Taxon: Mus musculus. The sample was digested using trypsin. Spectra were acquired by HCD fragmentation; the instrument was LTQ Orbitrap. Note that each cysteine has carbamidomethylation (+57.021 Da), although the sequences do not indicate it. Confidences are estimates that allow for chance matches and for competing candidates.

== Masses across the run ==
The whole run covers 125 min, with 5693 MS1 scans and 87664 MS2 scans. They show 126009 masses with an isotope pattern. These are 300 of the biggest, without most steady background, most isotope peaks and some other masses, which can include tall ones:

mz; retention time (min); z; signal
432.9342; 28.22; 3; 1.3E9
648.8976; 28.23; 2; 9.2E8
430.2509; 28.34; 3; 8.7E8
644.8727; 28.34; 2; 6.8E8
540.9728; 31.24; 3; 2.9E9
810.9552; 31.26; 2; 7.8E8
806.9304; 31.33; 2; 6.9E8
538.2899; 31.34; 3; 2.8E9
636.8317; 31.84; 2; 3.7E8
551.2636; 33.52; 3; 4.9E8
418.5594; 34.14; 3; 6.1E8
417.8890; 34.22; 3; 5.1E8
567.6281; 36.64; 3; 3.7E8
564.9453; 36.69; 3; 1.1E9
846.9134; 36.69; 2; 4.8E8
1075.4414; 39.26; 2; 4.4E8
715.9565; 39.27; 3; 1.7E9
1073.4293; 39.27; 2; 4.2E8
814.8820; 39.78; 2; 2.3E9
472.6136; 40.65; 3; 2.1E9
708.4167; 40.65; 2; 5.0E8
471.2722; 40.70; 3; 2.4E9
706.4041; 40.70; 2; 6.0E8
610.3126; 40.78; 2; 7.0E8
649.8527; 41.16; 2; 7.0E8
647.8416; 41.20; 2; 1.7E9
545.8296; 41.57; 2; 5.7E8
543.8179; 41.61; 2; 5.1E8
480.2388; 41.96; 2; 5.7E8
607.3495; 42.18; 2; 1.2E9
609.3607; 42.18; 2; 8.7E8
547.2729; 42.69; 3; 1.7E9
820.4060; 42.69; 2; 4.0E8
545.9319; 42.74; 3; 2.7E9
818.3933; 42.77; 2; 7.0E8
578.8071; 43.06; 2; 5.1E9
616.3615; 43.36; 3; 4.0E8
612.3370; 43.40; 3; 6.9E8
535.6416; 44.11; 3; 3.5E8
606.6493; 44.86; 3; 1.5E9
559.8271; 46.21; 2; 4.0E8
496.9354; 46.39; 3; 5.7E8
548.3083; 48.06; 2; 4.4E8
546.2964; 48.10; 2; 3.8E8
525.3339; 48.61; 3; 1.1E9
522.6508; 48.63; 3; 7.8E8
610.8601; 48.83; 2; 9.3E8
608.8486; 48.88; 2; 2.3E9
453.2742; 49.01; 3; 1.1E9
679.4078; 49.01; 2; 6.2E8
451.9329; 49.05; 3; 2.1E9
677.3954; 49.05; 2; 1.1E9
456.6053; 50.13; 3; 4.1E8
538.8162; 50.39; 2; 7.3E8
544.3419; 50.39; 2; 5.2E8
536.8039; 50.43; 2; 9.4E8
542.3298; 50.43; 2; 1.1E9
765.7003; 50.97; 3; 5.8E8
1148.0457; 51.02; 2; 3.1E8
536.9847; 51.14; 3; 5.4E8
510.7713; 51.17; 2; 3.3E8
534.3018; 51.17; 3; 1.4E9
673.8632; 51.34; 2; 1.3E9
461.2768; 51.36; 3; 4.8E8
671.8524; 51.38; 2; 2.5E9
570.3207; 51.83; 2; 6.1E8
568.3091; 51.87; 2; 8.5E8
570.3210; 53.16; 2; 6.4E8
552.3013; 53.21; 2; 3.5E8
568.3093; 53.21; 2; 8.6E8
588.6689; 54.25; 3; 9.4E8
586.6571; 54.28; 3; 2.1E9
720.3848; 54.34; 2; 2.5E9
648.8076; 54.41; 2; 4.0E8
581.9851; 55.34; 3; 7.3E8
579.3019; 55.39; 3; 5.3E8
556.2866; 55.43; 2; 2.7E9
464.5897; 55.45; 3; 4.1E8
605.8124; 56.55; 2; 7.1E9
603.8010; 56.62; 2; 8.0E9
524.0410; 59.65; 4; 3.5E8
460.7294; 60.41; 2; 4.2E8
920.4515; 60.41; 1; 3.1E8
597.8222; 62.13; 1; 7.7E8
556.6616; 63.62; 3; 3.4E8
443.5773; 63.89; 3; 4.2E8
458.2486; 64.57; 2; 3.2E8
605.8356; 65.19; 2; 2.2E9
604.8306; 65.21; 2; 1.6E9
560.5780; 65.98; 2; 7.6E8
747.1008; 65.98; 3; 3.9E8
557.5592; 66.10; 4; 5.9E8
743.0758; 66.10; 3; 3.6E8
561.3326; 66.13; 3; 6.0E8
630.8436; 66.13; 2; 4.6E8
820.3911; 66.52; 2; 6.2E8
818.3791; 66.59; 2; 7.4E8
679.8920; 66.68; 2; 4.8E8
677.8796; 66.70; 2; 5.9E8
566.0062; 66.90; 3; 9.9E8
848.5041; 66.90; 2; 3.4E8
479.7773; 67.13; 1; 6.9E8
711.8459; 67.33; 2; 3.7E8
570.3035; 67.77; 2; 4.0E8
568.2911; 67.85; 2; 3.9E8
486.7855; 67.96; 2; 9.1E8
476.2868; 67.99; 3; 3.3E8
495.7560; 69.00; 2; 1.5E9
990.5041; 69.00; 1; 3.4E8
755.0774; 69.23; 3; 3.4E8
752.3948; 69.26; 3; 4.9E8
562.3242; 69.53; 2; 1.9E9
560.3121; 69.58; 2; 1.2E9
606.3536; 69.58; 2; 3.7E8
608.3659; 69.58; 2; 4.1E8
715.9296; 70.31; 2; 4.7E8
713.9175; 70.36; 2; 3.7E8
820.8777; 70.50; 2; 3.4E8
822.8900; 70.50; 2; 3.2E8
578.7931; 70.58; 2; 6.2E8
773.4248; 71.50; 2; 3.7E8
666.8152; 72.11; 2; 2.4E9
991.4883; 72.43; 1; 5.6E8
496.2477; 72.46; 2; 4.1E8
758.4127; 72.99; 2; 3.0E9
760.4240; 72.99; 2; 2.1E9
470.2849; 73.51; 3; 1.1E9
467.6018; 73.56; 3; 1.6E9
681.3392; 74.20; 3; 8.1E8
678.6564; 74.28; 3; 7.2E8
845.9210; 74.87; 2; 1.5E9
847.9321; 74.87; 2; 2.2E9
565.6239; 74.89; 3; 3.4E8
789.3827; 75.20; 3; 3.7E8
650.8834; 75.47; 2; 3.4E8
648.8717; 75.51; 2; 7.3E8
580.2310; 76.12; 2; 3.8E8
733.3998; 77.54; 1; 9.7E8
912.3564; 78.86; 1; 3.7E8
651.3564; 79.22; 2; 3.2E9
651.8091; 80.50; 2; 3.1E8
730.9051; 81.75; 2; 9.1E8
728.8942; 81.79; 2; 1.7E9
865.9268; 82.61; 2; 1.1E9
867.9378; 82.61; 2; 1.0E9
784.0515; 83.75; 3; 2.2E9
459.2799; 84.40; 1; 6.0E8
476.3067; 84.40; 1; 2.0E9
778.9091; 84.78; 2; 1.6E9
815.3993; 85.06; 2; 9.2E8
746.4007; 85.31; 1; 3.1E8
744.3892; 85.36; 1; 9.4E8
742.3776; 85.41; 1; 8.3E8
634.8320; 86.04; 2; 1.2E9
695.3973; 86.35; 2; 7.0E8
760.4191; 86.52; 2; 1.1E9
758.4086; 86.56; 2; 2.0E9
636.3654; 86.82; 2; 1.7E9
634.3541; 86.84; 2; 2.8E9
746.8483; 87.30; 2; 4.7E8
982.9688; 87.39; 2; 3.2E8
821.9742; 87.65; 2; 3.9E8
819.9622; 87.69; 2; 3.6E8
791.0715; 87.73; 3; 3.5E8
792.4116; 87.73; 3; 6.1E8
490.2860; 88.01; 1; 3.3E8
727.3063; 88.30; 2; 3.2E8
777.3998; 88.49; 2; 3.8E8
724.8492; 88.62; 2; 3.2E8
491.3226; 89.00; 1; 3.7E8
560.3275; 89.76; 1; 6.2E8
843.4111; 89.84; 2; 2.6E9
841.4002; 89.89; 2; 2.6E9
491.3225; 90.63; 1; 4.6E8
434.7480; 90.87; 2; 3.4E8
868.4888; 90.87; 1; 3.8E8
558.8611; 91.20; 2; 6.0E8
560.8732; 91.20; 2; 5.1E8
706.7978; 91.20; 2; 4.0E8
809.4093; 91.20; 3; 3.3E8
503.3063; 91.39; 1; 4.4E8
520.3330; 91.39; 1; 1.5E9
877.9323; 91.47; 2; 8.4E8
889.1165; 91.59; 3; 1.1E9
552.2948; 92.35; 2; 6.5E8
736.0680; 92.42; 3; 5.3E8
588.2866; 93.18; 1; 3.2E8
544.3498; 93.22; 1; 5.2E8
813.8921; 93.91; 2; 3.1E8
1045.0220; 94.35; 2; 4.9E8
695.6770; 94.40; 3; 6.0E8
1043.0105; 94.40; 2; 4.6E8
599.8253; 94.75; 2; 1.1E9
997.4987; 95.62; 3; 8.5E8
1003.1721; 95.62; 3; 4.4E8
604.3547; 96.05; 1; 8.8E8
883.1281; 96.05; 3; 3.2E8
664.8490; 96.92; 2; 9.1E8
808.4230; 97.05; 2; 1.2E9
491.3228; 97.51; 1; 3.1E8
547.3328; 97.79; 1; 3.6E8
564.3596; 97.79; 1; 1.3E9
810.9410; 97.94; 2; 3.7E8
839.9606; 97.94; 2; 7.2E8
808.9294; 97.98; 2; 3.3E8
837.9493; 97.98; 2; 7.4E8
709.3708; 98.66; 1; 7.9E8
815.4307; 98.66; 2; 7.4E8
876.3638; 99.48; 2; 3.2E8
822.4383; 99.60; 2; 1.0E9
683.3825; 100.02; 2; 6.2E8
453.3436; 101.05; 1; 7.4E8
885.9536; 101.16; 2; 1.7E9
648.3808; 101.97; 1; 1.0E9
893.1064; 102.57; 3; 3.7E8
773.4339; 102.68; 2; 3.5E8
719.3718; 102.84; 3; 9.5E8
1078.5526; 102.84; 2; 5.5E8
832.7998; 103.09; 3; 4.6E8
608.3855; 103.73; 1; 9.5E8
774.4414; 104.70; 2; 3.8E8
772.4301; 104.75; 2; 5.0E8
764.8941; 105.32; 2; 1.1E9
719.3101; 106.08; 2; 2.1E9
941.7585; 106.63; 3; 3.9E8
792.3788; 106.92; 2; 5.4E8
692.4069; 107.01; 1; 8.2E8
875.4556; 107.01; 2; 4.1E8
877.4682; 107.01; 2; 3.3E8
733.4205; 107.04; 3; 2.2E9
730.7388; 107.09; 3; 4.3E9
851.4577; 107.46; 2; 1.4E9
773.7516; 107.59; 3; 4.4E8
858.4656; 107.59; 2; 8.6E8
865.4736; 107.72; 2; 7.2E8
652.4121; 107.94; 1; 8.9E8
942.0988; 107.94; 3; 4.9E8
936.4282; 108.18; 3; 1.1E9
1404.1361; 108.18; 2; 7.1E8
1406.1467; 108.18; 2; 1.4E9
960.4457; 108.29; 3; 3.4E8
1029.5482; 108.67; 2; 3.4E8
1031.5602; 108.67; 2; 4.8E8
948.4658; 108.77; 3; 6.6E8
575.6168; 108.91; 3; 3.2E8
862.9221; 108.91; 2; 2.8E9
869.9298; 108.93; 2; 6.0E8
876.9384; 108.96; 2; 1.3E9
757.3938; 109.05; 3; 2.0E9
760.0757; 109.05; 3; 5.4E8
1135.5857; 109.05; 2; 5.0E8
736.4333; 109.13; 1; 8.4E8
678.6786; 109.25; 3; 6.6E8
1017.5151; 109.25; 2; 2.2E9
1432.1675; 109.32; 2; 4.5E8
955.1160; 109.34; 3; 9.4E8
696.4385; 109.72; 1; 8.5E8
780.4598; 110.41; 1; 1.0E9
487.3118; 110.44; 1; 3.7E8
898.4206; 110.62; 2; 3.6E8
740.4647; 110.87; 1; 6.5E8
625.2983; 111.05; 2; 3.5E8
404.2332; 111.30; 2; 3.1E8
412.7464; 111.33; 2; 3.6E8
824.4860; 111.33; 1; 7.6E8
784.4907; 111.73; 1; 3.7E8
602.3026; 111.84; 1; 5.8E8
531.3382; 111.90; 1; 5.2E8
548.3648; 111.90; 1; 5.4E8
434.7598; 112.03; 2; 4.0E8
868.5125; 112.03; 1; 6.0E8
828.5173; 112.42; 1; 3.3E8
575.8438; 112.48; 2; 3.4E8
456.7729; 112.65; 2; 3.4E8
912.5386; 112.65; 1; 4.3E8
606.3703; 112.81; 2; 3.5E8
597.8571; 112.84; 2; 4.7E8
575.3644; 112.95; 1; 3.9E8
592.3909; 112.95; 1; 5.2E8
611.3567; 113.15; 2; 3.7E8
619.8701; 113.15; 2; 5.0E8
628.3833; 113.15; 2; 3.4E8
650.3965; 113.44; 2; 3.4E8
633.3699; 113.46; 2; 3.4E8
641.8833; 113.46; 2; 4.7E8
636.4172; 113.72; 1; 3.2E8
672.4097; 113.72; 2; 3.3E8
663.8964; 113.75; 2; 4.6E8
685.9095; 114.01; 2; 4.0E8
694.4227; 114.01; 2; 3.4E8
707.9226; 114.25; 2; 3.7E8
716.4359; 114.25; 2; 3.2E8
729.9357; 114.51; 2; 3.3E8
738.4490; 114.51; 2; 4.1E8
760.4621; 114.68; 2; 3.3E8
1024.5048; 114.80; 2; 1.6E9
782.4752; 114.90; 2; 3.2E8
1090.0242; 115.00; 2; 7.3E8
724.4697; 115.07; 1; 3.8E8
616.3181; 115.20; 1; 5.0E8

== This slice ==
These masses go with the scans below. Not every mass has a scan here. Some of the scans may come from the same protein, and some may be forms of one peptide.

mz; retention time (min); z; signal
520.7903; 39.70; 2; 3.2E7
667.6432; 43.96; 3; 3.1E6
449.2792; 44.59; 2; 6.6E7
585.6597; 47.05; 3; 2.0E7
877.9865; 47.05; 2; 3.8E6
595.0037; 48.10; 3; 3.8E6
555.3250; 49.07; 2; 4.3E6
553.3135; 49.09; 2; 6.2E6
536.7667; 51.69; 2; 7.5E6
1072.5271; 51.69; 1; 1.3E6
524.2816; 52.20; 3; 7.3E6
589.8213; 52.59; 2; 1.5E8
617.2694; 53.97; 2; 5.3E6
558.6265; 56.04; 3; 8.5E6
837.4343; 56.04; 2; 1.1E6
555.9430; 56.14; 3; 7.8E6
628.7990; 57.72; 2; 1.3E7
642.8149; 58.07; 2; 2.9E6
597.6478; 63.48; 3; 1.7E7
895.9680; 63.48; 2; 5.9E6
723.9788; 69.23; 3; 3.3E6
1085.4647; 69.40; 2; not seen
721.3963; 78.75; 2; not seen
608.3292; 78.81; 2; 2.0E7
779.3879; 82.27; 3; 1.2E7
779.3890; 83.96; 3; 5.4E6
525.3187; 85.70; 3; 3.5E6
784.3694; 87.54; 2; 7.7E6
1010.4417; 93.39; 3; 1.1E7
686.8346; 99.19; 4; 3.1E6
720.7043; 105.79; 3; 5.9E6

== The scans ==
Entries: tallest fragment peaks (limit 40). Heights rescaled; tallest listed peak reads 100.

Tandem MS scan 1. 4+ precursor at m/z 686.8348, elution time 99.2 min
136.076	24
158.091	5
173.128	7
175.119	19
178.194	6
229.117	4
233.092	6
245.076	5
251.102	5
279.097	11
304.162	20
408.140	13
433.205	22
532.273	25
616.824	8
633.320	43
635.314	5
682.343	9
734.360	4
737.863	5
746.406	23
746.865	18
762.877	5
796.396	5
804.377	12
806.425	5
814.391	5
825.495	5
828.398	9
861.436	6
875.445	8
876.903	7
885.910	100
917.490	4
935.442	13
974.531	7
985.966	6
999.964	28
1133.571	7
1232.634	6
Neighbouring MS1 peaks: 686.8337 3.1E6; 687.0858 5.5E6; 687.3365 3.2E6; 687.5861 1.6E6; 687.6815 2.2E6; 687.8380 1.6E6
Proposed sequence: YDEMVESMK(me2)K(me2)VAGMDVELTVEER (80%)
Protein: 14-3-3 protein epsilon (Ywhae, P62259), if the peptide is right
Interpreted peaks: 175.119 -> y1, 304.162 -> y2, 433.205 -> y3, 532.273 -> y4, 633.320 -> y5, 746.406 -> y6, 875.445 -> y7, 279.097 -> b2, 408.140 -> b3, 734.360 -> b12++, 762.877 -> b13++, 828.398 -> b14++, 885.910 -> b15++, 935.442 -> b16++, 999.964 -> b17++, 814.391 -> b21+++, 158.091 -> y1-NH3, 876.903 -> b15-H2O++, 251.102 -> a2, 229.117 -> int(VE), 245.076 -> int(DE), 136.076 -> imm Y

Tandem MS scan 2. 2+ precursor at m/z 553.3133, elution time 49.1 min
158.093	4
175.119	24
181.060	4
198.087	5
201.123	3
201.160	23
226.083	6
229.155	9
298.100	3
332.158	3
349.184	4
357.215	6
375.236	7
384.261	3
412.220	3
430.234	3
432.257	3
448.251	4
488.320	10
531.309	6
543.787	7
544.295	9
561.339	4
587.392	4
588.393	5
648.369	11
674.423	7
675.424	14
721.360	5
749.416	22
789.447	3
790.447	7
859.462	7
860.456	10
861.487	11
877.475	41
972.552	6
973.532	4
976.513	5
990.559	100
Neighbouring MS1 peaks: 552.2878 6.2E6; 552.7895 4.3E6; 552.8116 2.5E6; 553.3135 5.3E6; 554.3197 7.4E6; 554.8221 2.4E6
Proposed sequence: (me2)-SLQTSLVSSR (90%)
Protein: SNW domain-containing protein 1 (Snw1, Q9CSN1)
Interpreted peaks: 175.119 -> y1, 349.184 -> y3, 448.251 -> y4, 561.339 -> y5, 648.369 -> y6, 749.416 -> y7, 877.475 -> y8, 990.559 -> y9, 229.155 -> b2, 357.215 -> b3, 158.093 -> y1-NH3, 332.158 -> y3-NH3, 859.462 -> y8-H2O, 860.456 -> y8-NH3, 972.552 -> y9-H2O, 973.532 -> y9-NH3, 201.160 -> a2, 201.123 -> int(SL)

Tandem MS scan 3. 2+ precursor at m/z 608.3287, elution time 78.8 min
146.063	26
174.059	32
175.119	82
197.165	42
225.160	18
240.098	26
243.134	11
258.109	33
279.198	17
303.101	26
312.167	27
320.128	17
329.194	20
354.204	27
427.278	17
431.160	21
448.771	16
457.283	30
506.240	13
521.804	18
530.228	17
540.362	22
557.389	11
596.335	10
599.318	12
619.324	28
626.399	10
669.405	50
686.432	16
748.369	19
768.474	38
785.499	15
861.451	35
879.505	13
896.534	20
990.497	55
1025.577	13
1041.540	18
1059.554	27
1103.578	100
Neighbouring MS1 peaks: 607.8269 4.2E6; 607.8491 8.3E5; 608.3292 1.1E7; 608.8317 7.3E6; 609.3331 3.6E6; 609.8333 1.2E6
Proposed sequence: (ac)-MEQVEILRR (99%)
Protein: Tyrosine-protein phosphatase non-receptor type 12 (Ptpn12, P35831)
Interpreted peaks: 175.119 -> y1, 557.389 -> y4, 279.198 -> y4++, 686.432 -> y5, 785.499 -> y6, 457.283 -> y7++, 521.804 -> y8++, 174.059 -> b1, 303.101 -> b2, 431.160 -> b3, 530.228 -> b4, 1041.540 -> b8, 427.278 -> y3-NH3, 540.362 -> y4-NH3, 669.405 -> y5-NH3, 768.474 -> y6-NH3, 896.534 -> y7-NH3, 448.771 -> y7-NH3++, 1025.577 -> y8-NH3, 146.063 -> a1, 240.098 -> int(EQ-H2O), 243.134 -> int(EI), 258.109 -> int(EQ)

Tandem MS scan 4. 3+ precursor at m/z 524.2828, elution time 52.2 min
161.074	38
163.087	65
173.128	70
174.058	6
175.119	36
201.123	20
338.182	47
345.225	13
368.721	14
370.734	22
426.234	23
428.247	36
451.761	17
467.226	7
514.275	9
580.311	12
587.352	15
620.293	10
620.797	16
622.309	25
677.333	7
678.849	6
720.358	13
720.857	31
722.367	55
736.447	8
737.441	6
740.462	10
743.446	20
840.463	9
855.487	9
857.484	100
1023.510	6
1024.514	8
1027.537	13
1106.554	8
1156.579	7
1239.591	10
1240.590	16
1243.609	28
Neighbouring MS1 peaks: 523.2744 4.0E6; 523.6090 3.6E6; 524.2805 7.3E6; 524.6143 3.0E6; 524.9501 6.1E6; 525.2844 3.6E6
Proposed sequence: TILKYMTDGM(ox)LLR (90%)
Protein: ATP-dependent RNA helicase DHX15 (Dhx15, O35286)
Interpreted peaks: 175.119 -> y1, 720.358 -> y6, 1243.609 -> y10, 622.309 -> y10++, 678.849 -> y11++, 426.234 -> b7++, 1023.510 -> b9, 1106.554 -> b10-CH4SO, 1024.514 -> b9 M+1

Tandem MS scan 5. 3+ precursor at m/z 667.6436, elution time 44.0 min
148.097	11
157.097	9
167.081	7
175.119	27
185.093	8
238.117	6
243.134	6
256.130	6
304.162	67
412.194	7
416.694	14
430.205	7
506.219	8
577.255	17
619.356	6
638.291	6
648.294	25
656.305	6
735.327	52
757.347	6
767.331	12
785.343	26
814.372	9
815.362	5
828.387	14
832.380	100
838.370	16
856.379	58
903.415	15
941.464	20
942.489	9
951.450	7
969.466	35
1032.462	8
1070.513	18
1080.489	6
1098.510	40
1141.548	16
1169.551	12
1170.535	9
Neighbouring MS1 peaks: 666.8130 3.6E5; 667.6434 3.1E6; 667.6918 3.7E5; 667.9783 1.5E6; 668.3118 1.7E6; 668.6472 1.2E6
Proposed sequence: EGSRPEEALEAPSAASDER (99%)
Protein: PAXIP1-associated glutamate-rich protein 1A (Pagr1a, Q99L02)
Interpreted peaks: 175.119 -> y1, 304.162 -> y2, 506.219 -> y4, 577.255 -> y5, 648.294 -> y6, 735.327 -> y7, 832.380 -> y8, 416.694 -> y8++, 903.415 -> y9, 1032.462 -> y10, 430.205 -> b4, 656.305 -> b6, 785.343 -> b7, 856.379 -> b8, 969.466 -> b9, 1098.510 -> b10, 1169.551 -> b11, 814.372 -> y8-H2O, 412.194 -> b4-H2O, 638.291 -> b6-H2O, 767.331 -> b7-H2O, 838.370 -> b8-H2O, 951.450 -> b9-H2O, 1080.489 -> b10-H2O, 757.347 -> a7, 828.387 -> a8, 941.464 -> a9, 1070.513 -> a10, 1141.548 -> a11, 157.097 -> int(PS-CO), 167.081 -> int(PS-H2O), 185.093 -> int(PS), 238.117 -> int(APS-H2O), 243.134 -> int(LE), 256.130 -> int(APS)

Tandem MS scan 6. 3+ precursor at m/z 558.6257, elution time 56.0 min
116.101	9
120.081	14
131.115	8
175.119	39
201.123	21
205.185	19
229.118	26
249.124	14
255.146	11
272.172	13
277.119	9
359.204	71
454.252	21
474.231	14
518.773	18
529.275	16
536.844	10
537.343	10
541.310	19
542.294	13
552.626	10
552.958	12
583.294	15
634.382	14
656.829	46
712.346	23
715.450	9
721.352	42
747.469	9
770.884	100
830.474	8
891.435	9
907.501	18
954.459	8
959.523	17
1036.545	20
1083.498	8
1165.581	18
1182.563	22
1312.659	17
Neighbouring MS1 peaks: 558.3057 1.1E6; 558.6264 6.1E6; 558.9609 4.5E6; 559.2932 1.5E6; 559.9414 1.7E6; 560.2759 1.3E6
Proposed sequence: (me2+4)-TVEFEECIK(me2+4)DSPR (90%)
Protein: Arf-GAP with coiled-coil, ANK repeat and PH domain-containing protein (Acap3, Q6NXL5)
Interpreted peaks: 175.119 -> y1, 272.172 -> y2, 359.204 -> y3, 474.231 -> y4, 634.382 -> y5, 747.469 -> y6, 907.501 -> y7, 454.252 -> y7++, 1036.545 -> y8, 518.773 -> y8++, 1165.581 -> y9, 583.294 -> y9++, 1312.659 -> y10, 656.829 -> y10++, 721.352 -> y11++, 770.884 -> y12++, 255.146 -> y2-NH3, 712.346 -> y11-H2O++, 205.185 -> a2, 552.626 -> prec-H2O+++, 201.123 -> int(VE-CO), 229.118 -> int(VE), 249.124 -> int(EF-CO), 277.119 -> int(EF), 120.081 -> imm F, 552.958 -> prec-H2O+++ M+1

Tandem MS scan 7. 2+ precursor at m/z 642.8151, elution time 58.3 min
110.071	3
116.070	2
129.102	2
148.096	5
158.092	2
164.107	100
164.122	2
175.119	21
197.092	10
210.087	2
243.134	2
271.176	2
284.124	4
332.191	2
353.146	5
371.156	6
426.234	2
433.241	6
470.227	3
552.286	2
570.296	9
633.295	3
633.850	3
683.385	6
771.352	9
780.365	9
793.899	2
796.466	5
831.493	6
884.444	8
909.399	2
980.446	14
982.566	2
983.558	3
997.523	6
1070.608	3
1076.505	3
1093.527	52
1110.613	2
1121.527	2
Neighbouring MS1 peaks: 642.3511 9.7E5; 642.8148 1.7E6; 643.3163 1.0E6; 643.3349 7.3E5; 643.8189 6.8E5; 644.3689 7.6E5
Proposed sequence: (me2)-YLAEFATGNDR (90%)
Protein: 14-3-3 protein epsilon (Ywhae, P62259)
Interpreted peaks: 175.119 -> y1, 633.295 -> y6, 780.365 -> y7, 909.399 -> y8, 980.446 -> y9, 1093.527 -> y10, 158.092 -> y1-NH3, 1076.505 -> y10-NH3, 164.107 -> a1

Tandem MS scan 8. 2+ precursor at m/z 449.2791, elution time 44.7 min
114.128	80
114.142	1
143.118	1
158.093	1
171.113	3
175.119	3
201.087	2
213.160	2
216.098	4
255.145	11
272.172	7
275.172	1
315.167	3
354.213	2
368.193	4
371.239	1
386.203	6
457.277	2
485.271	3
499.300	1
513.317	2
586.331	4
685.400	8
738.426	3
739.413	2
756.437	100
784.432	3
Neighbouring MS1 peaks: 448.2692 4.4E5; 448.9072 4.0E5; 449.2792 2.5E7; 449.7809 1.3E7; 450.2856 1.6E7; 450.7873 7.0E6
Proposed sequence: (me2)-LAVSQVPR (90%)
Protein: Transketolase (Tkt, P40142)
Interpreted peaks: 175.119 -> y1, 272.172 -> y2, 371.239 -> y3, 499.300 -> y4, 586.331 -> y5, 685.400 -> y6, 756.437 -> y7, 213.160 -> b2, 158.093 -> y1-NH3, 255.145 -> y2-NH3, 354.213 -> y3-NH3, 738.426 -> y7-H2O, 739.413 -> y7-NH3, 114.128 -> a1, 143.118 -> int(AV-CO), 171.113 -> int(AV), 216.098 -> int(SQ), 315.167 -> int(VSQ), 386.203 -> int(AVSQ)

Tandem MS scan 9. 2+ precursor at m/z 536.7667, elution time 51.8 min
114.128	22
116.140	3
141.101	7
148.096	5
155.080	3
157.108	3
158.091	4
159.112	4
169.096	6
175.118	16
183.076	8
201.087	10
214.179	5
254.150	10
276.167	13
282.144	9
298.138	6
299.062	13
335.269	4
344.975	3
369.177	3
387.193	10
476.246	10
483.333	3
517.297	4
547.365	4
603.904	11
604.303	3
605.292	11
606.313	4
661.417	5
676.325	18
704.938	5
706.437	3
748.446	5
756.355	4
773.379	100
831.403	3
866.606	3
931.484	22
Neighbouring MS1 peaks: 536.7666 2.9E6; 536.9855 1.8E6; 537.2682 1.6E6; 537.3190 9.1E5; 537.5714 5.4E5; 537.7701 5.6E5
Proposed sequence: (ac)-ASVPAEAETR (99%)
Protein: Small G protein signaling modulator 1 (Sgsm1, Q8BPQ7)
Interpreted peaks: 175.118 -> y1, 276.167 -> y2, 476.246 -> y4, 605.292 -> y5, 676.325 -> y6, 773.379 -> y7, 387.193 -> y7++, 201.087 -> b2, 157.108 -> y1-H2O, 158.091 -> y1-NH3, 756.355 -> y7-NH3, 183.076 -> b2-H2O, 282.144 -> b3-H2O, 141.101 -> int(PA-CO), 169.096 -> int(PA), 298.138 -> int(PAE), 369.177 -> int(PAEA)

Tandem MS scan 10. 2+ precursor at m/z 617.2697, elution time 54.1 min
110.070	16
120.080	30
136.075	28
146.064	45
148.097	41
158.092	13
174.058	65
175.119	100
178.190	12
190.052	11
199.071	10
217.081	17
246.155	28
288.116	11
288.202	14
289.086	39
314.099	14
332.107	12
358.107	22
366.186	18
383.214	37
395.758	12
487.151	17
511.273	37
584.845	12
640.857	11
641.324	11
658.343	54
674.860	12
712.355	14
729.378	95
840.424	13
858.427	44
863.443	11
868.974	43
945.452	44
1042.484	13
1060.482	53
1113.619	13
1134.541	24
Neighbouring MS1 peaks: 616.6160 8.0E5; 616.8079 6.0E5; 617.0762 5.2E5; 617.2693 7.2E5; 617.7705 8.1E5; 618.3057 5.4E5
Proposed sequence: (ac)-MDSEAFQHAR (99%)
Protein: RelA-associated inhibitor (Ppp1r13l, Q5I1X5)
Interpreted peaks: 175.119 -> y1, 246.155 -> y2, 383.214 -> y3, 511.273 -> y4, 658.343 -> y5, 729.378 -> y6, 858.427 -> y7, 945.452 -> y8, 1060.482 -> y9, 174.058 -> b1, 289.086 -> b2, 158.092 -> y1-NH3, 366.186 -> y3-NH3, 712.355 -> y6-NH3, 358.107 -> b3-H2O, 487.151 -> b4-H2O, 146.064 -> a1, 199.071 -> int(SE-H2O), 217.081 -> int(SE), 288.116 -> int(SEA), 314.099 -> int(DSE-H2O), 332.107 -> int(DSE), 110.070 -> imm H, 120.080 -> imm F

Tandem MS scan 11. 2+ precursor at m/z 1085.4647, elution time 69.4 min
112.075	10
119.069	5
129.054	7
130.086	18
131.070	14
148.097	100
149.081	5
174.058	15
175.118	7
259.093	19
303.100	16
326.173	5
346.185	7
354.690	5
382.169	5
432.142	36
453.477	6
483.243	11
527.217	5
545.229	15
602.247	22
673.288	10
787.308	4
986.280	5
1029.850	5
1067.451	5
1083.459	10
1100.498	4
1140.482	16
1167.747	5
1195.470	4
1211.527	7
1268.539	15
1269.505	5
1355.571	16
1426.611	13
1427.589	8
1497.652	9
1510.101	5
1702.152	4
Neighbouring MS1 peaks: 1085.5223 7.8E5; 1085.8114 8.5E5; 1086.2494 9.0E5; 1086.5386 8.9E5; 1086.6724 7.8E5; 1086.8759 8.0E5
Proposed sequence: (ac)-MEELGAAASGAGGGGGGGEEHGGGR (99%)
Protein: Protein diaphanous homolog 2 (Diaph2, O70566)
Interpreted peaks: 175.118 -> y1, 346.185 -> y4, 483.243 -> y5, 1083.459 -> y13, 1140.482 -> y14, 1211.527 -> y15, 1268.539 -> y16, 1355.571 -> y17, 1426.611 -> y18, 1497.652 -> y19, 174.058 -> b1, 303.100 -> b2, 432.142 -> b3, 545.229 -> b4, 602.247 -> b5, 673.288 -> b6, 527.217 -> b4-H2O, 259.093 -> int(EE)

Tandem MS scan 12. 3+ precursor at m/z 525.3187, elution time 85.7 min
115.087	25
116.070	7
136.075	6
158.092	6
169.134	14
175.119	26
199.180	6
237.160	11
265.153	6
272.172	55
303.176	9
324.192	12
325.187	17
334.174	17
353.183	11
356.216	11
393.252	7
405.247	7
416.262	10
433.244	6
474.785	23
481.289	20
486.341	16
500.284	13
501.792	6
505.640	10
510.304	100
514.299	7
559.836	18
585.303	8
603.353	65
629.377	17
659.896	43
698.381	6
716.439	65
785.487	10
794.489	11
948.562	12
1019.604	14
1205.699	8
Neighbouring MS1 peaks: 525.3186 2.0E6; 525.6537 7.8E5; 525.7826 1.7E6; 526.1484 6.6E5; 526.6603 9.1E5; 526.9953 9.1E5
Proposed sequence: (me2)-NLLSVAYK(me2)NVIGAR (90%)
Protein: 14-3-3 protein epsilon (Ywhae, P62259)
Interpreted peaks: 175.119 -> y1, 303.176 -> y3, 416.262 -> y4, 629.377 -> y6, 393.252 -> y7++, 948.562 -> y8, 474.785 -> y8++, 1019.604 -> y9, 510.304 -> y9++, 559.836 -> y10++, 1205.699 -> y11, 603.353 -> y11++, 659.896 -> y12++, 716.439 -> y13++, 158.092 -> y1-NH3, 501.792 -> y9-NH3++, 115.087 -> a1, 334.174 -> int(VAY), 136.075 -> imm Y

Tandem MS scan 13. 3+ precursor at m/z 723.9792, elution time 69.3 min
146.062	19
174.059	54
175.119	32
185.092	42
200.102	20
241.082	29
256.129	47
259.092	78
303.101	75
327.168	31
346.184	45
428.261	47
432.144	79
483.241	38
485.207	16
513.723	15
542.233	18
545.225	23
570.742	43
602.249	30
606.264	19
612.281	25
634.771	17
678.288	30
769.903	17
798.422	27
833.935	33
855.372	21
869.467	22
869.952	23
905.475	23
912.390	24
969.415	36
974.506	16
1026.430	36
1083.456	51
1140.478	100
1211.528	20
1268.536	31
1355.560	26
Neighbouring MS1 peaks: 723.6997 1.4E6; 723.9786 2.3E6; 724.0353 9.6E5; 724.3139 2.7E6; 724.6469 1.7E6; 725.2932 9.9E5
The same neutral mass as scan 11, at another charge and at about the same time. Shared peaks include scan 11's y1, y4, y5, y13, y14, y15, y16 and y17.
Proposed sequence: (ac)-MEELGAAASGAGGGGGGGEEHGGGR (99%)
Protein: Protein diaphanous homolog 2 (Diaph2, O70566)
Interpreted peaks: 175.119 -> y1, 346.184 -> y4, 483.241 -> y5, 612.281 -> y6, 855.372 -> y9, 912.390 -> y10, 969.415 -> y11, 485.207 -> y11++, 1026.430 -> y12, 513.723 -> y12++, 1083.456 -> y13, 542.233 -> y13++, 1140.478 -> y14, 570.742 -> y14++, 1211.528 -> y15, 606.264 -> y15++, 1268.536 -> y16, 634.771 -> y16++, 1355.560 -> y17, 678.288 -> y17++, 174.059 -> b1, 303.101 -> b2, 432.144 -> b3, 545.225 -> b4, 602.249 -> b5, 146.062 -> a1, 200.102 -> int(GAA), 241.082 -> int(EE-H2O), 259.092 -> int(EE)

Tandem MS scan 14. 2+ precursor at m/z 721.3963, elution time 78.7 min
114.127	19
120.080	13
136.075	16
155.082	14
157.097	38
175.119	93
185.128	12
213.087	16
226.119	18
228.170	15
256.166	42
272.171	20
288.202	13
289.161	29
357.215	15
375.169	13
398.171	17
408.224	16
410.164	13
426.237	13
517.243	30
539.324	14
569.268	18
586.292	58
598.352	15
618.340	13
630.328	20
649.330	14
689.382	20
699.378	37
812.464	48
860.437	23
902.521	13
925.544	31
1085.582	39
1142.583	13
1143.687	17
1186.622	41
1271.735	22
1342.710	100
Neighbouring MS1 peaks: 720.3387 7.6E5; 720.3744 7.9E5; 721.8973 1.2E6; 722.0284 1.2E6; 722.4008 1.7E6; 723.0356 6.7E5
Proposed sequence: (me2)-AGVTCIILPAENR (90%)
Protein: Lon protease homolog, mitochondrial (Lonp1, Q8CGK3)
Interpreted peaks: 175.119 -> y1, 289.161 -> y2, 586.292 -> y5, 699.378 -> y6, 812.464 -> y7, 925.544 -> y8, 1085.582 -> y9, 1186.622 -> y10, 1342.710 -> y12, 157.097 -> b2, 256.166 -> b3, 357.215 -> b4, 517.243 -> b5, 630.328 -> b6, 569.268 -> y5-NH3, 228.170 -> a3, 375.169 -> int(TCI)

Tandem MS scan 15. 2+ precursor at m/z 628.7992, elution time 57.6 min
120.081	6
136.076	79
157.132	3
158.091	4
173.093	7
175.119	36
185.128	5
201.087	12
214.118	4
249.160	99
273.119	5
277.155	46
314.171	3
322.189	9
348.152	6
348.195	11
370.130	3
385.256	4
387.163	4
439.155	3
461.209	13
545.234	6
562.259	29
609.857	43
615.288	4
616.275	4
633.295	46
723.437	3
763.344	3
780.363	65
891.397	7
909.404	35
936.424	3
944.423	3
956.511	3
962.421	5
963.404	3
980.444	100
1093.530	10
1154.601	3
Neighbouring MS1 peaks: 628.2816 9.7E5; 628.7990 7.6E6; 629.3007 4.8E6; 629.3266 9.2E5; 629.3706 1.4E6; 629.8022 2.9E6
Compared with scan 7, this peptide measures about 28.03 Da lighter. Recurring here: scan 7's y1, y6, y7, y8, y9 and y10.
Proposed sequence: YLAEFATGNDR (99%)
Protein: 14-3-3 protein epsilon (Ywhae, P62259)
Interpreted peaks: 175.119 -> y1, 461.209 -> y4, 562.259 -> y5, 633.295 -> y6, 780.363 -> y7, 909.404 -> y8, 980.444 -> y9, 1093.530 -> y10, 277.155 -> b2, 348.195 -> b3, 158.091 -> y1-NH3, 273.119 -> y2-NH3, 387.163 -> y3-NH3, 545.234 -> y5-NH3, 615.288 -> y6-H2O, 616.275 -> y6-NH3, 763.344 -> y7-NH3, 891.397 -> y8-H2O, 249.160 -> a2, 157.132 -> int(LA-CO), 173.093 -> int(AT), 185.128 -> int(LA), 201.087 -> int(AE), 314.171 -> int(LAE), 120.081 -> imm F, 136.076 -> imm Y

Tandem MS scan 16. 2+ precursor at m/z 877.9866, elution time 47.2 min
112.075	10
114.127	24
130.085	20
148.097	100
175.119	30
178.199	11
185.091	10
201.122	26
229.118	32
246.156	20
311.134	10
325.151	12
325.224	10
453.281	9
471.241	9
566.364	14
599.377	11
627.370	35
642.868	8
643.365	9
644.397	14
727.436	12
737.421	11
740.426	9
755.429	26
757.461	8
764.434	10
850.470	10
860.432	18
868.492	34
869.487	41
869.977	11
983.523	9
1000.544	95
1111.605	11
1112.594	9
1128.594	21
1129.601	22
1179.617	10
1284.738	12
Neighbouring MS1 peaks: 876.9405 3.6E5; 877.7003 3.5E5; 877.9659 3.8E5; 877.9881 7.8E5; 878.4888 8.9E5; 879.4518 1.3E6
Proposed sequence: EVLEK(me2)QPVLSQTEAR (40%)
Protein: Proteasome subunit beta type-4 (Psmb4, P99026), if the peptide is right
Interpreted peaks: 175.119 -> y1, 246.156 -> y2, 1000.544 -> y9, 1128.594 -> y10, 1284.738 -> y11, 642.868 -> y11++, 229.118 -> b2, 471.241 -> b4, 627.370 -> b5, 755.429 -> b6, 983.523 -> y9-NH3, 737.421 -> b6-H2O, 201.122 -> a2, 599.377 -> a5, 727.436 -> a6, 643.365 -> y11++ M+1, 1129.601 -> y10 M+1

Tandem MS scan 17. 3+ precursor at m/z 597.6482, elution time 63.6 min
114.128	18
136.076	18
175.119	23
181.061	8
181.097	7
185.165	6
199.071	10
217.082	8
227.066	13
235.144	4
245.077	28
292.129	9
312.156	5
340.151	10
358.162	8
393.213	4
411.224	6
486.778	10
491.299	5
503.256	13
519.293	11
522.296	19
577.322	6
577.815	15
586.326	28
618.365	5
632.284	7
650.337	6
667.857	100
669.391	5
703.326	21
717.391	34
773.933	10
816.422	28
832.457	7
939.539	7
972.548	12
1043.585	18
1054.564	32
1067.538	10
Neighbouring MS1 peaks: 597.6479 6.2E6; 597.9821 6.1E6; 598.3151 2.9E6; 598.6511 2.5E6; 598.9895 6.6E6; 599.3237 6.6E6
Proposed sequence: EDLVYQAK(me2)LAEQAER (90%)
Protein: 14-3-3 protein epsilon (Ywhae, P62259)
Interpreted peaks: 175.119 -> y1, 503.256 -> y4, 816.422 -> y7, 972.548 -> y8, 486.778 -> y8++, 1043.585 -> y9, 522.296 -> y9++, 586.326 -> y10++, 667.857 -> y11++, 717.391 -> y12++, 773.933 -> y13++, 245.077 -> b2, 358.162 -> b3, 577.322 -> y10-H2O++, 577.815 -> y10-NH3++, 227.066 -> b2-H2O, 340.151 -> b3-H2O, 217.082 -> a2, 292.129 -> int(YQ), 519.293 -> int(YQAK(me2)), 136.076 -> imm Y

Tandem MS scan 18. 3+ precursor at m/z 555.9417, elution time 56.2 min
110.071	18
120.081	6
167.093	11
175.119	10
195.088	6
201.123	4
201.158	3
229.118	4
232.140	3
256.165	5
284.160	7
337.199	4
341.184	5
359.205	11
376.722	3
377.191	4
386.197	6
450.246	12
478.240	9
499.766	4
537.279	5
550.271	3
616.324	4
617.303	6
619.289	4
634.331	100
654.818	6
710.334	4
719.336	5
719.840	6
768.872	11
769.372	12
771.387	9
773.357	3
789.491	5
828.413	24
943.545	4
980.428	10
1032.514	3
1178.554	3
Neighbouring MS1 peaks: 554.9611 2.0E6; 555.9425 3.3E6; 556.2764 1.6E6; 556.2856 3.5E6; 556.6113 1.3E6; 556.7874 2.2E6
Proposed sequence: (me2)-TVEFEECIK(me2)DSPR (90%)
Protein: Arf-GAP with coiled-coil, ANK repeat and PH domain-containing protein (Acap3, Q6NXL5)
Interpreted peaks: 175.119 -> y1, 359.205 -> y3, 1032.514 -> y8, 654.818 -> y10++, 719.336 -> y11++, 768.872 -> y12++, 710.334 -> y11-H2O++, 201.158 -> a2, 550.271 -> prec-NH3+++, 120.081 -> imm F, 719.840 -> y11++ M+1, 769.372 -> y12++ M+1

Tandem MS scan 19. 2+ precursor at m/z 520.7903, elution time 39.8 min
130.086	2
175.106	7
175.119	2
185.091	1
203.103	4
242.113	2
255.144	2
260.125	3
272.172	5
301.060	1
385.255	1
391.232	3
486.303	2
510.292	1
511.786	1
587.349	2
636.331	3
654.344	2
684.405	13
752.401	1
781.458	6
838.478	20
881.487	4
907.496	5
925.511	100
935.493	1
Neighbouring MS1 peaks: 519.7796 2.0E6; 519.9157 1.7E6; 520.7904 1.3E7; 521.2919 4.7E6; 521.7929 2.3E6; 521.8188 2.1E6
Proposed sequence: (me2)-SSGPPTTIPR (90%)
Protein: 2-oxoglutarate dehydrogenase-like, mitochondrial (Ogdhl, E9Q7L0)
Interpreted peaks: 175.119 -> y1, 272.172 -> y2, 385.255 -> y3, 486.303 -> y4, 587.349 -> y5, 684.405 -> y6, 781.458 -> y7, 391.232 -> y7++, 838.478 -> y8, 925.511 -> y9, 203.103 -> b2, 260.125 -> b3, 255.144 -> y2-NH3, 907.496 -> y9-H2O, 185.091 -> b2-H2O, 242.113 -> b3-H2O, 175.106 -> a2, 511.786 -> prec-H2O++, 510.292 -> int(PPTTI)

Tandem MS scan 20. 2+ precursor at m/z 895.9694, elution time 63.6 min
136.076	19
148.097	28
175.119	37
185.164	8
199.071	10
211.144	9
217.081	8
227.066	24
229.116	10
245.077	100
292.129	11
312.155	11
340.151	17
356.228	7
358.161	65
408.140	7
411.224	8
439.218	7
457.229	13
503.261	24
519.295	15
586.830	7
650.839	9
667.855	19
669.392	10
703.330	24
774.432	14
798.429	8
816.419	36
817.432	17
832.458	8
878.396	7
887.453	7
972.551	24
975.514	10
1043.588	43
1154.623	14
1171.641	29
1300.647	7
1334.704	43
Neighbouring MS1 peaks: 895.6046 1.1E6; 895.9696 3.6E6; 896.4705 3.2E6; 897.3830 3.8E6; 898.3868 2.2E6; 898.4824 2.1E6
Same neutral mass as scan 17, in a different charge state and at about the same time. Shared peaks include that scan's b2, b3, y1, y4, y7, y8, y9 and y11++.
Proposed sequence: EDLVYQAK(me2)LAEQAER (90%)
Protein: 14-3-3 protein epsilon (Ywhae, P62259)
Interpreted peaks: 175.119 -> y1, 503.261 -> y4, 703.330 -> y6, 816.419 -> y7, 972.551 -> y8, 1043.588 -> y9, 1171.641 -> y10, 1334.704 -> y11, 667.855 -> y11++, 245.077 -> b2, 358.161 -> b3, 457.229 -> b4, 975.514 -> b8, 1154.623 -> y10-NH3, 227.066 -> b2-H2O, 340.151 -> b3-H2O, 439.218 -> b4-H2O, 217.081 -> a2, 887.453 -> prec-NH3++, 229.116 -> int(DL), 292.129 -> int(YQ), 356.228 -> int(QAK(me2)), 519.295 -> int(YQAK(me2)), 136.076 -> imm Y

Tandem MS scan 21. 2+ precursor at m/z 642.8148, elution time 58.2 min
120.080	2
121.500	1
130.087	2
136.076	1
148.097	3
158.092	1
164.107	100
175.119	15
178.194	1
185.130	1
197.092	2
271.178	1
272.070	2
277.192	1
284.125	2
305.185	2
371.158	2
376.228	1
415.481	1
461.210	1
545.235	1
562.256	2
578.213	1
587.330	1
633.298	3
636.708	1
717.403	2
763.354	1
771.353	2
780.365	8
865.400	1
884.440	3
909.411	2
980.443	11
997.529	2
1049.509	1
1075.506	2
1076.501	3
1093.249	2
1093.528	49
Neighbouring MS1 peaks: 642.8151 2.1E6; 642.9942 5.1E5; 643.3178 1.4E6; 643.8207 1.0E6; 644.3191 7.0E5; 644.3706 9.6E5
Same precursor as scan 7 and at about the same time. Shared peaks include scan 7's y1, y6, y7, y8, y9 and y10.
Proposed sequence: (me2)-YLAEFATGNDR (90%)
Protein: 14-3-3 protein epsilon (Ywhae, P62259)
Interpreted peaks: 175.119 -> y1, 461.210 -> y4, 562.256 -> y5, 633.298 -> y6, 780.365 -> y7, 909.411 -> y8, 980.443 -> y9, 1093.528 -> y10, 305.185 -> b2, 376.228 -> b3, 158.092 -> y1-NH3, 545.235 -> y5-NH3, 1075.506 -> y10-H2O, 1076.501 -> y10-NH3, 164.107 -> a1, 277.192 -> a2, 185.130 -> int(LA), 120.080 -> imm F, 136.076 -> imm Y

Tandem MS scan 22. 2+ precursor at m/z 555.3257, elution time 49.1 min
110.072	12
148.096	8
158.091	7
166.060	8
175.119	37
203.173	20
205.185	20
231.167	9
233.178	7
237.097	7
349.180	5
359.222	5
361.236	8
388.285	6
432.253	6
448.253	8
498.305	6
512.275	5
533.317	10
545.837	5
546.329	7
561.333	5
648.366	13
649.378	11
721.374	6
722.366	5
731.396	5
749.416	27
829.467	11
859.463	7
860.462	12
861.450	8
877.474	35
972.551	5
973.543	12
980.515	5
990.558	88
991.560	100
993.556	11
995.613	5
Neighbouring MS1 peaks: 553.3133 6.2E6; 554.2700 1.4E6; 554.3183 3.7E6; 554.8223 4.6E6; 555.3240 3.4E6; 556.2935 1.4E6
Relative to scan 2, this peptide measures about 4.02 Da heavier. Shared peaks include scan 2's y1, y3, y4, y5, y6, y7, y8 and y9. Shifted by that mass: scan 2's b2 to 233.178, b3 to 361.236.
Proposed sequence: (me2+4)-SLQTSLVSSR (90%)
Protein: SNW domain-containing protein 1 (Snw1, Q9CSN1)
Interpreted peaks: 175.119 -> y1, 349.180 -> y3, 448.253 -> y4, 561.333 -> y5, 648.366 -> y6, 749.416 -> y7, 877.474 -> y8, 990.558 -> y9, 233.178 -> b2, 361.236 -> b3, 158.091 -> y1-NH3, 731.396 -> y7-H2O, 859.463 -> y8-H2O, 972.551 -> y9-H2O, 973.543 -> y9-NH3, 205.185 -> a2, 546.329 -> prec-H2O++, 991.560 -> y9 M+1

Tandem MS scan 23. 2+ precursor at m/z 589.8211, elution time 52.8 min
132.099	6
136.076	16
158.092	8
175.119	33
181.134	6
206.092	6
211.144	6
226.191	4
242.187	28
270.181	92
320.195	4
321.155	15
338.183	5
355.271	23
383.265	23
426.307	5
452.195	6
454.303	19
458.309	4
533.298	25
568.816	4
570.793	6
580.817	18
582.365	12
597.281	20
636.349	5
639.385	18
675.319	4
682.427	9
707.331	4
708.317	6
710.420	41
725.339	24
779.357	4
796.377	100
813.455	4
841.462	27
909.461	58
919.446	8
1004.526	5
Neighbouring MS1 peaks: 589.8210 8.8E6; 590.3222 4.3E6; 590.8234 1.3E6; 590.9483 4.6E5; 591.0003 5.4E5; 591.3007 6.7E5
Proposed sequence: AK(but)IAQGAMYR (35%)
Protein: Annexin A6 (Anxa6, P14824), if the peptide is right
Interpreted peaks: 175.119 -> y1, 338.183 -> y2, 597.281 -> y5, 725.339 -> y6, 796.377 -> y7, 909.461 -> y8, 270.181 -> b2, 383.265 -> b3, 454.303 -> b4, 582.365 -> b5, 639.385 -> b6, 320.195 -> b6++, 710.420 -> b7, 841.462 -> b8, 1004.526 -> b9, 158.092 -> y1-NH3, 321.155 -> y2-NH3, 452.195 -> y3-NH3, 708.317 -> y6-NH3, 779.357 -> y7-NH3, 242.187 -> a2, 355.271 -> a3, 426.307 -> a4, 682.427 -> a7, 580.817 -> prec-H2O++, 136.076 -> imm Y

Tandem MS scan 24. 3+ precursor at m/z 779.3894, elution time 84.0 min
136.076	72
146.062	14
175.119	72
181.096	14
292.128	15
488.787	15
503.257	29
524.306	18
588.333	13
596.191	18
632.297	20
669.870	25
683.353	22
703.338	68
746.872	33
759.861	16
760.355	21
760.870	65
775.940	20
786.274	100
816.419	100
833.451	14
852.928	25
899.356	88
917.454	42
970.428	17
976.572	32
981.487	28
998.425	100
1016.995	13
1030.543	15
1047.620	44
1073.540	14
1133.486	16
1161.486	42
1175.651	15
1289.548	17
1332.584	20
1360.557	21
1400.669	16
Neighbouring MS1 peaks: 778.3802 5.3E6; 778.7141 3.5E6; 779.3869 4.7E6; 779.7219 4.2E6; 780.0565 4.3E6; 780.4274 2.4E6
Proposed sequence: MDDR(me2)EDLVYQAK(me2)LAEQAER (30%)
Protein: 14-3-3 protein epsilon (Ywhae, P62259), if the peptide is right
Interpreted peaks: 175.119 -> y1, 503.257 -> y4, 632.297 -> y5, 703.338 -> y6, 816.419 -> y7, 760.870 -> b12++, 852.928 -> b14++, 917.454 -> b15++, 981.487 -> b16++, 1016.995 -> b17++, 136.076 -> imm Y

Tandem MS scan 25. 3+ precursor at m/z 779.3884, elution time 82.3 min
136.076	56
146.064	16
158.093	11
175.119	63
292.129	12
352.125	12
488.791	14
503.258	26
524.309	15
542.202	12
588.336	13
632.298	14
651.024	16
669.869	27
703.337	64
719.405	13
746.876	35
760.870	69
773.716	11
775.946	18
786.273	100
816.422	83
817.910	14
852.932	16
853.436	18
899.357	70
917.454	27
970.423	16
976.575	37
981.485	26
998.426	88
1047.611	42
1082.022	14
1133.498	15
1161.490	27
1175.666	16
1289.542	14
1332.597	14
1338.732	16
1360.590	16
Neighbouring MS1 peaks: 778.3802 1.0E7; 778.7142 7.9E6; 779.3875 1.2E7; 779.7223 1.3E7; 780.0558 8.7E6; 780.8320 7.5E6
Proposed sequence: (me2)-MDDREDLVYQAK(me2)LAEQAER (40%)
Protein: 14-3-3 protein epsilon (Ywhae, P62259), if the peptide is right
Interpreted peaks: 175.119 -> y1, 503.258 -> y4, 632.298 -> y5, 703.337 -> y6, 816.422 -> y7, 760.870 -> b12++, 852.932 -> b14++, 917.454 -> b15++, 981.485 -> b16++, 158.093 -> y1-NH3, 773.716 -> prec-NH3+++, 136.076 -> imm Y, 853.436 -> b14++ M+1

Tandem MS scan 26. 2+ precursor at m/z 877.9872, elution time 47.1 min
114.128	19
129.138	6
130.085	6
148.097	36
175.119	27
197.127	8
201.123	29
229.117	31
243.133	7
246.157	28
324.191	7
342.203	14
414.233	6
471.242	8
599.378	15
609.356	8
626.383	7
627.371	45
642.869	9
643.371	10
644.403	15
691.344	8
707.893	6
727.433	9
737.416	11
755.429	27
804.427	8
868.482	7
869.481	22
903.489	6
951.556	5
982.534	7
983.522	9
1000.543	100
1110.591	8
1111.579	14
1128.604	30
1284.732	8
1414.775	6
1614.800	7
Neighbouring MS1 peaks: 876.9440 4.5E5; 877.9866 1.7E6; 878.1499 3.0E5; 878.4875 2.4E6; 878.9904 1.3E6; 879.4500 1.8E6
Proposed sequence: EVLEK(me2)QPVLSQTEAR (90%)
Protein: Proteasome subunit beta type-4 (Psmb4, P99026)
Interpreted peaks: 175.119 -> y1, 246.157 -> y2, 691.344 -> y6, 804.427 -> y7, 903.489 -> y8, 1000.543 -> y9, 1128.604 -> y10, 1284.732 -> y11, 642.869 -> y11++, 229.117 -> b2, 342.203 -> b3, 471.242 -> b4, 627.371 -> b5, 755.429 -> b6, 951.556 -> b8, 982.534 -> y9-H2O, 983.522 -> y9-NH3, 1110.591 -> y10-H2O, 1111.579 -> y10-NH3, 324.191 -> b3-H2O, 609.356 -> b5-H2O, 737.416 -> b6-H2O, 201.123 -> a2, 599.378 -> a5, 727.433 -> a6, 869.481 -> prec-NH3++, 197.127 -> int(PV), 243.133 -> int(LE), 414.233 -> int(EK(me2)Q), 643.371 -> y11++ M+1

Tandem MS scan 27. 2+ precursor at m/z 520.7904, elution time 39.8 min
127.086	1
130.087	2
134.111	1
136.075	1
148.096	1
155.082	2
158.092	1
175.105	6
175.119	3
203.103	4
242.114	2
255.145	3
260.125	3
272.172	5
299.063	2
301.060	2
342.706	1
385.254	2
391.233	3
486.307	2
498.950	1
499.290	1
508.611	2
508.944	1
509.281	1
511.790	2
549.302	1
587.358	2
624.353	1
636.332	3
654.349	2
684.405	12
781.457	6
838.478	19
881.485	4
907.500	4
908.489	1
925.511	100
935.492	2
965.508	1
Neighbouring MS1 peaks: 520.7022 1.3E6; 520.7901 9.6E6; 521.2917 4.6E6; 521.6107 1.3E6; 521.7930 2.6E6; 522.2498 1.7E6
Same precursor as scan 19 and at about the same time. Shared peaks include scan 19's y3, y4, y5, y6, y7, y7++, y8 and y9.
Proposed sequence: (me2)-SSGPPTTIPR (90%)
Protein: 2-oxoglutarate dehydrogenase-like, mitochondrial (Ogdhl, E9Q7L0)
Interpreted peaks: 175.119 -> y1, 272.172 -> y2, 385.254 -> y3, 486.307 -> y4, 587.358 -> y5, 684.405 -> y6, 342.706 -> y6++, 781.457 -> y7, 391.233 -> y7++, 838.478 -> y8, 925.511 -> y9, 203.103 -> b2, 260.125 -> b3, 158.092 -> y1-NH3, 255.145 -> y2-NH3, 907.500 -> y9-H2O, 908.489 -> y9-NH3, 242.114 -> b3-H2O, 511.790 -> prec-H2O++, 127.086 -> int(GP-CO), 155.082 -> int(GP)

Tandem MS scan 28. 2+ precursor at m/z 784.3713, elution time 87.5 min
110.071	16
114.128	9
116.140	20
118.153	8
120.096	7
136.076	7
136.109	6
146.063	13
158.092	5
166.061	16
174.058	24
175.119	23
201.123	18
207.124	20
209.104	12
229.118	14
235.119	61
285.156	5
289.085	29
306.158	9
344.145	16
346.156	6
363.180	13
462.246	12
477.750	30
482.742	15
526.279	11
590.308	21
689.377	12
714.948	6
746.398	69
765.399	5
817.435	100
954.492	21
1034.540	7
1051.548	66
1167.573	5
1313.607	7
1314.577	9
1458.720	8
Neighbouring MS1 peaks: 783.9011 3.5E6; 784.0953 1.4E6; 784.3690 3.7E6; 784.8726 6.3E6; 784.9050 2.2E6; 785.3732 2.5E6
Proposed sequence: (ac)-MDLDPHAGVQVGMR (99%)
Protein: E3 ubiquitin-protein ligase MIB2 (Mib2, Q8R516)
Interpreted peaks: 175.119 -> y1, 306.158 -> y2, 363.180 -> y3, 462.246 -> y4, 590.308 -> y5, 689.377 -> y6, 746.398 -> y7, 817.435 -> y8, 954.492 -> y9, 477.750 -> y9++, 1051.548 -> y10, 526.279 -> y10++, 174.058 -> b1, 289.085 -> b2, 158.092 -> y1-NH3, 346.156 -> y3-NH3, 146.063 -> a1, 201.123 -> int(DL-CO), 207.124 -> int(PH-CO), 209.104 -> int(HA), 229.118 -> int(DL), 235.119 -> int(PH), 285.156 -> int(GVQ), 344.145 -> int(DLD), 110.071 -> imm H

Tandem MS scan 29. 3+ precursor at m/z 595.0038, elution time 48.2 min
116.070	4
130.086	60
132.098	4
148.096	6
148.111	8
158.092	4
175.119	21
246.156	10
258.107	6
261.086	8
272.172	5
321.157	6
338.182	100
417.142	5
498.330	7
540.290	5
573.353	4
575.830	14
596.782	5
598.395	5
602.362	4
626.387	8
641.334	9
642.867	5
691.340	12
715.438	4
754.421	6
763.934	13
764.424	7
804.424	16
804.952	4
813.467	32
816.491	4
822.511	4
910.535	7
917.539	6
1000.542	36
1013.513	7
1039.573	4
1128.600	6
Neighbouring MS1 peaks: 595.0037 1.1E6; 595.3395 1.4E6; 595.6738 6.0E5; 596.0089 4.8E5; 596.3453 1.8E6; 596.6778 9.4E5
Compared with scan 26, the neutral mass is about 28.03 Da heavier. The peaks in common include scan 26's y1, y2, y6, y7, y9, y10 and y11++.
Proposed sequence: (me2)-EVLEK(me2)QPVLSQTEAR (90%)
Protein: Proteasome subunit beta type-4 (Psmb4, P99026)
Interpreted peaks: 175.119 -> y1, 246.156 -> y2, 691.340 -> y6, 804.424 -> y7, 1000.542 -> y9, 1128.600 -> y10, 642.867 -> y11++, 763.934 -> y13++, 813.467 -> y14++, 804.952 -> b14++, 158.092 -> y1-NH3, 130.086 -> a1, 498.330 -> int(VLEK(me2))

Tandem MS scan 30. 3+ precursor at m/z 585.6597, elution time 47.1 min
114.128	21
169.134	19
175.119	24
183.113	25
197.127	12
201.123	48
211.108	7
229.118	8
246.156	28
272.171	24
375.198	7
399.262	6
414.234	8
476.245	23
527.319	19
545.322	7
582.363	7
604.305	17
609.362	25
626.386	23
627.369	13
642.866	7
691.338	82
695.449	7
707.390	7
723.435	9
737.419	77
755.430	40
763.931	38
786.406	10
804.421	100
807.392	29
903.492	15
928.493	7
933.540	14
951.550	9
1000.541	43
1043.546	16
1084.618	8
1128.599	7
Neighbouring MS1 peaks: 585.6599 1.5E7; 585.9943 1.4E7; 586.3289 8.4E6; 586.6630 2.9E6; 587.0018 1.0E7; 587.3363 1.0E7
The same neutral mass as scan 26, in a different charge state and at about the same time. The peaks in common include that scan's y1, y2, y6, y7, y8, y9, y10 and y11++.
Proposed sequence: EVLEK(me2)QPVLSQTEAR (90%)
Protein: Proteasome subunit beta type-4 (Psmb4, P99026)
Interpreted peaks: 175.119 -> y1, 246.156 -> y2, 375.198 -> y3, 476.245 -> y4, 604.305 -> y5, 691.338 -> y6, 804.421 -> y7, 903.492 -> y8, 1000.541 -> y9, 1128.599 -> y10, 642.866 -> y11++, 707.390 -> y12++, 763.931 -> y13++, 229.118 -> b2, 627.369 -> b5, 755.430 -> b6, 951.550 -> b8, 786.406 -> y7-H2O, 211.108 -> b2-H2O, 609.362 -> b5-H2O, 737.419 -> b6-H2O, 933.540 -> b8-H2O, 201.123 -> a2, 169.134 -> int(PV-CO), 197.127 -> int(PV), 399.262 -> int(LEK(me2)), 414.234 -> int(EK(me2)Q), 527.319 -> int(LEK(me2)Q)

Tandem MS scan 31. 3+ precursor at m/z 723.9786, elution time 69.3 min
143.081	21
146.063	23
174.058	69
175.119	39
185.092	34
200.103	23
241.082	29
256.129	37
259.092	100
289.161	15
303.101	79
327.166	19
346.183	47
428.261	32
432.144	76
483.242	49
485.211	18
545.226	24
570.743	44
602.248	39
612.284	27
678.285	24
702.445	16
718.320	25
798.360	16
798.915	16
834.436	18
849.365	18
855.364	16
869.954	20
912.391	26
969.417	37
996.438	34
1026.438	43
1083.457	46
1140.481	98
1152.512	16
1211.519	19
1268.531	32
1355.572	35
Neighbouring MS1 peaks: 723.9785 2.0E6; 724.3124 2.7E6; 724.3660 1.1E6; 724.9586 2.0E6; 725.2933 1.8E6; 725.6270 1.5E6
Same neutral mass as scan 11, at another charge and at about the same time. Shared peaks include scan 11's y1, y4, y5, y13, y14, y15, y16 and y17.
Proposed sequence: (ac)-MEELGAAASGAGGGGGGGEEHGGGR (99%)
Protein: Protein diaphanous homolog 2 (Diaph2, O70566)
Interpreted peaks: 175.119 -> y1, 289.161 -> y3, 346.183 -> y4, 483.242 -> y5, 612.284 -> y6, 798.360 -> y8, 855.364 -> y9, 912.391 -> y10, 969.417 -> y11, 485.211 -> y11++, 1026.438 -> y12, 1083.457 -> y13, 1140.481 -> y14, 570.743 -> y14++, 1211.519 -> y15, 1268.531 -> y16, 1355.572 -> y17, 678.285 -> y17++, 174.058 -> b1, 303.101 -> b2, 432.144 -> b3, 545.226 -> b4, 602.248 -> b5, 146.063 -> a1, 143.081 -> int(AA), 200.103 -> int(GAA), 241.082 -> int(EE-H2O), 259.092 -> int(EE)

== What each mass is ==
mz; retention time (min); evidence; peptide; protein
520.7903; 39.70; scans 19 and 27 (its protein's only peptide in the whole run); (me2)-SSGPPTTIPR; Ogdhl (rests on one peptide)
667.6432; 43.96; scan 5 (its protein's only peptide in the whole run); EGSRPEEALEAPSAASDER; Pagr1a (rests on one peptide)
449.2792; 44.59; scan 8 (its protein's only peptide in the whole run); (me2)-LAVSQVPR; Tkt (rests on one peptide)
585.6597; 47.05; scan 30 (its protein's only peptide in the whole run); EVLEK(me2)QPVLSQTEAR; Psmb4 (rests on one peptide)
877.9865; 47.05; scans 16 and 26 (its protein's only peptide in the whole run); EVLEK(me2)QPVLSQTEAR; Psmb4 (rests on one peptide)
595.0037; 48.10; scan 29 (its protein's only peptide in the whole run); (me2)-EVLEK(me2)QPVLSQTEAR; Psmb4 (rests on one peptide)
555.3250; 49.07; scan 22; (me2+4)-SLQTSLVSSR; Snw1
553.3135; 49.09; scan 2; (me2)-SLQTSLVSSR; Snw1
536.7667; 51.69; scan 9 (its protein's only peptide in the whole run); (ac)-ASVPAEAETR; Sgsm1 (rests on one peptide)
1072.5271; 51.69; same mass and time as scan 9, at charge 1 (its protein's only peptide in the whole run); (ac)-ASVPAEAETR; Sgsm1 (rests on one peptide)
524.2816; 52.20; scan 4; TILKYMTDGM(ox)LLR; Dhx15
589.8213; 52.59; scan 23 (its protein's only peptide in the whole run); AK(but)IAQGAMYR (only a guess); Anxa6, if the peptide is right (rests on one peptide)
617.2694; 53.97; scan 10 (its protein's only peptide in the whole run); (ac)-MDSEAFQHAR; Ppp1r13l (rests on one peptide)
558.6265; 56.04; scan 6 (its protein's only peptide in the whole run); (me2+4)-TVEFEECIK(me2+4)DSPR; Acap3 (rests on one peptide)
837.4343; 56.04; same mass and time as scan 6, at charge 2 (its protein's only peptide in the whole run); (me2+4)-TVEFEECIK(me2+4)DSPR; Acap3 (rests on one peptide)
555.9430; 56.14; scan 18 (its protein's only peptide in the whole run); (me2)-TVEFEECIK(me2)DSPR; Acap3 (rests on one peptide)
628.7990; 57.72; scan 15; YLAEFATGNDR; Ywhae
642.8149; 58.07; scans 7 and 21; (me2)-YLAEFATGNDR; Ywhae
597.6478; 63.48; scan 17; EDLVYQAK(me2)LAEQAER; Ywhae
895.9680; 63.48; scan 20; EDLVYQAK(me2)LAEQAER; Ywhae
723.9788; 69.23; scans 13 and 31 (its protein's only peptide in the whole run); (ac)-MEELGAAASGAGGGGGGGEEHGGGR; Diaph2 (rests on one peptide)
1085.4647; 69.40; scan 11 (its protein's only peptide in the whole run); (ac)-MEELGAAASGAGGGGGGGEEHGGGR; Diaph2 (rests on one peptide)
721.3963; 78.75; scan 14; (me2)-AGVTCIILPAENR; Lonp1
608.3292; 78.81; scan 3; (ac)-MEQVEILRR; Ptpn12
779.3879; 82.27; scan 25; (me2)-MDDREDLVYQAK(me2)LAEQAER (only a guess); Ywhae, if the peptide is right
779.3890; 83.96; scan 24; MDDR(me2)EDLVYQAK(me2)LAEQAER (only a guess); Ywhae, if the peptide is right
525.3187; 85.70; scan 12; (me2)-NLLSVAYK(me2)NVIGAR; Ywhae
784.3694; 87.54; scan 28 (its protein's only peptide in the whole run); (ac)-MDLDPHAGVQVGMR; Mib2 (rests on one peptide)
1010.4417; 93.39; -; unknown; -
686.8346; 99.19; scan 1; YDEMVESMK(me2)K(me2)VAGMDVELTVEER (uncertain); Ywhae, if the peptide is right
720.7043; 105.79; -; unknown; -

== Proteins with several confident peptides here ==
- Scans 7, 12, 15, 17, 20 and 21: 3 peptides of 14-3-3 protein epsilon (Ywhae, P62259). These scans cover residues 5-19, 43-56 and 131-141 of its 255 residues. Scans 1, 24 and 25 may belong here too.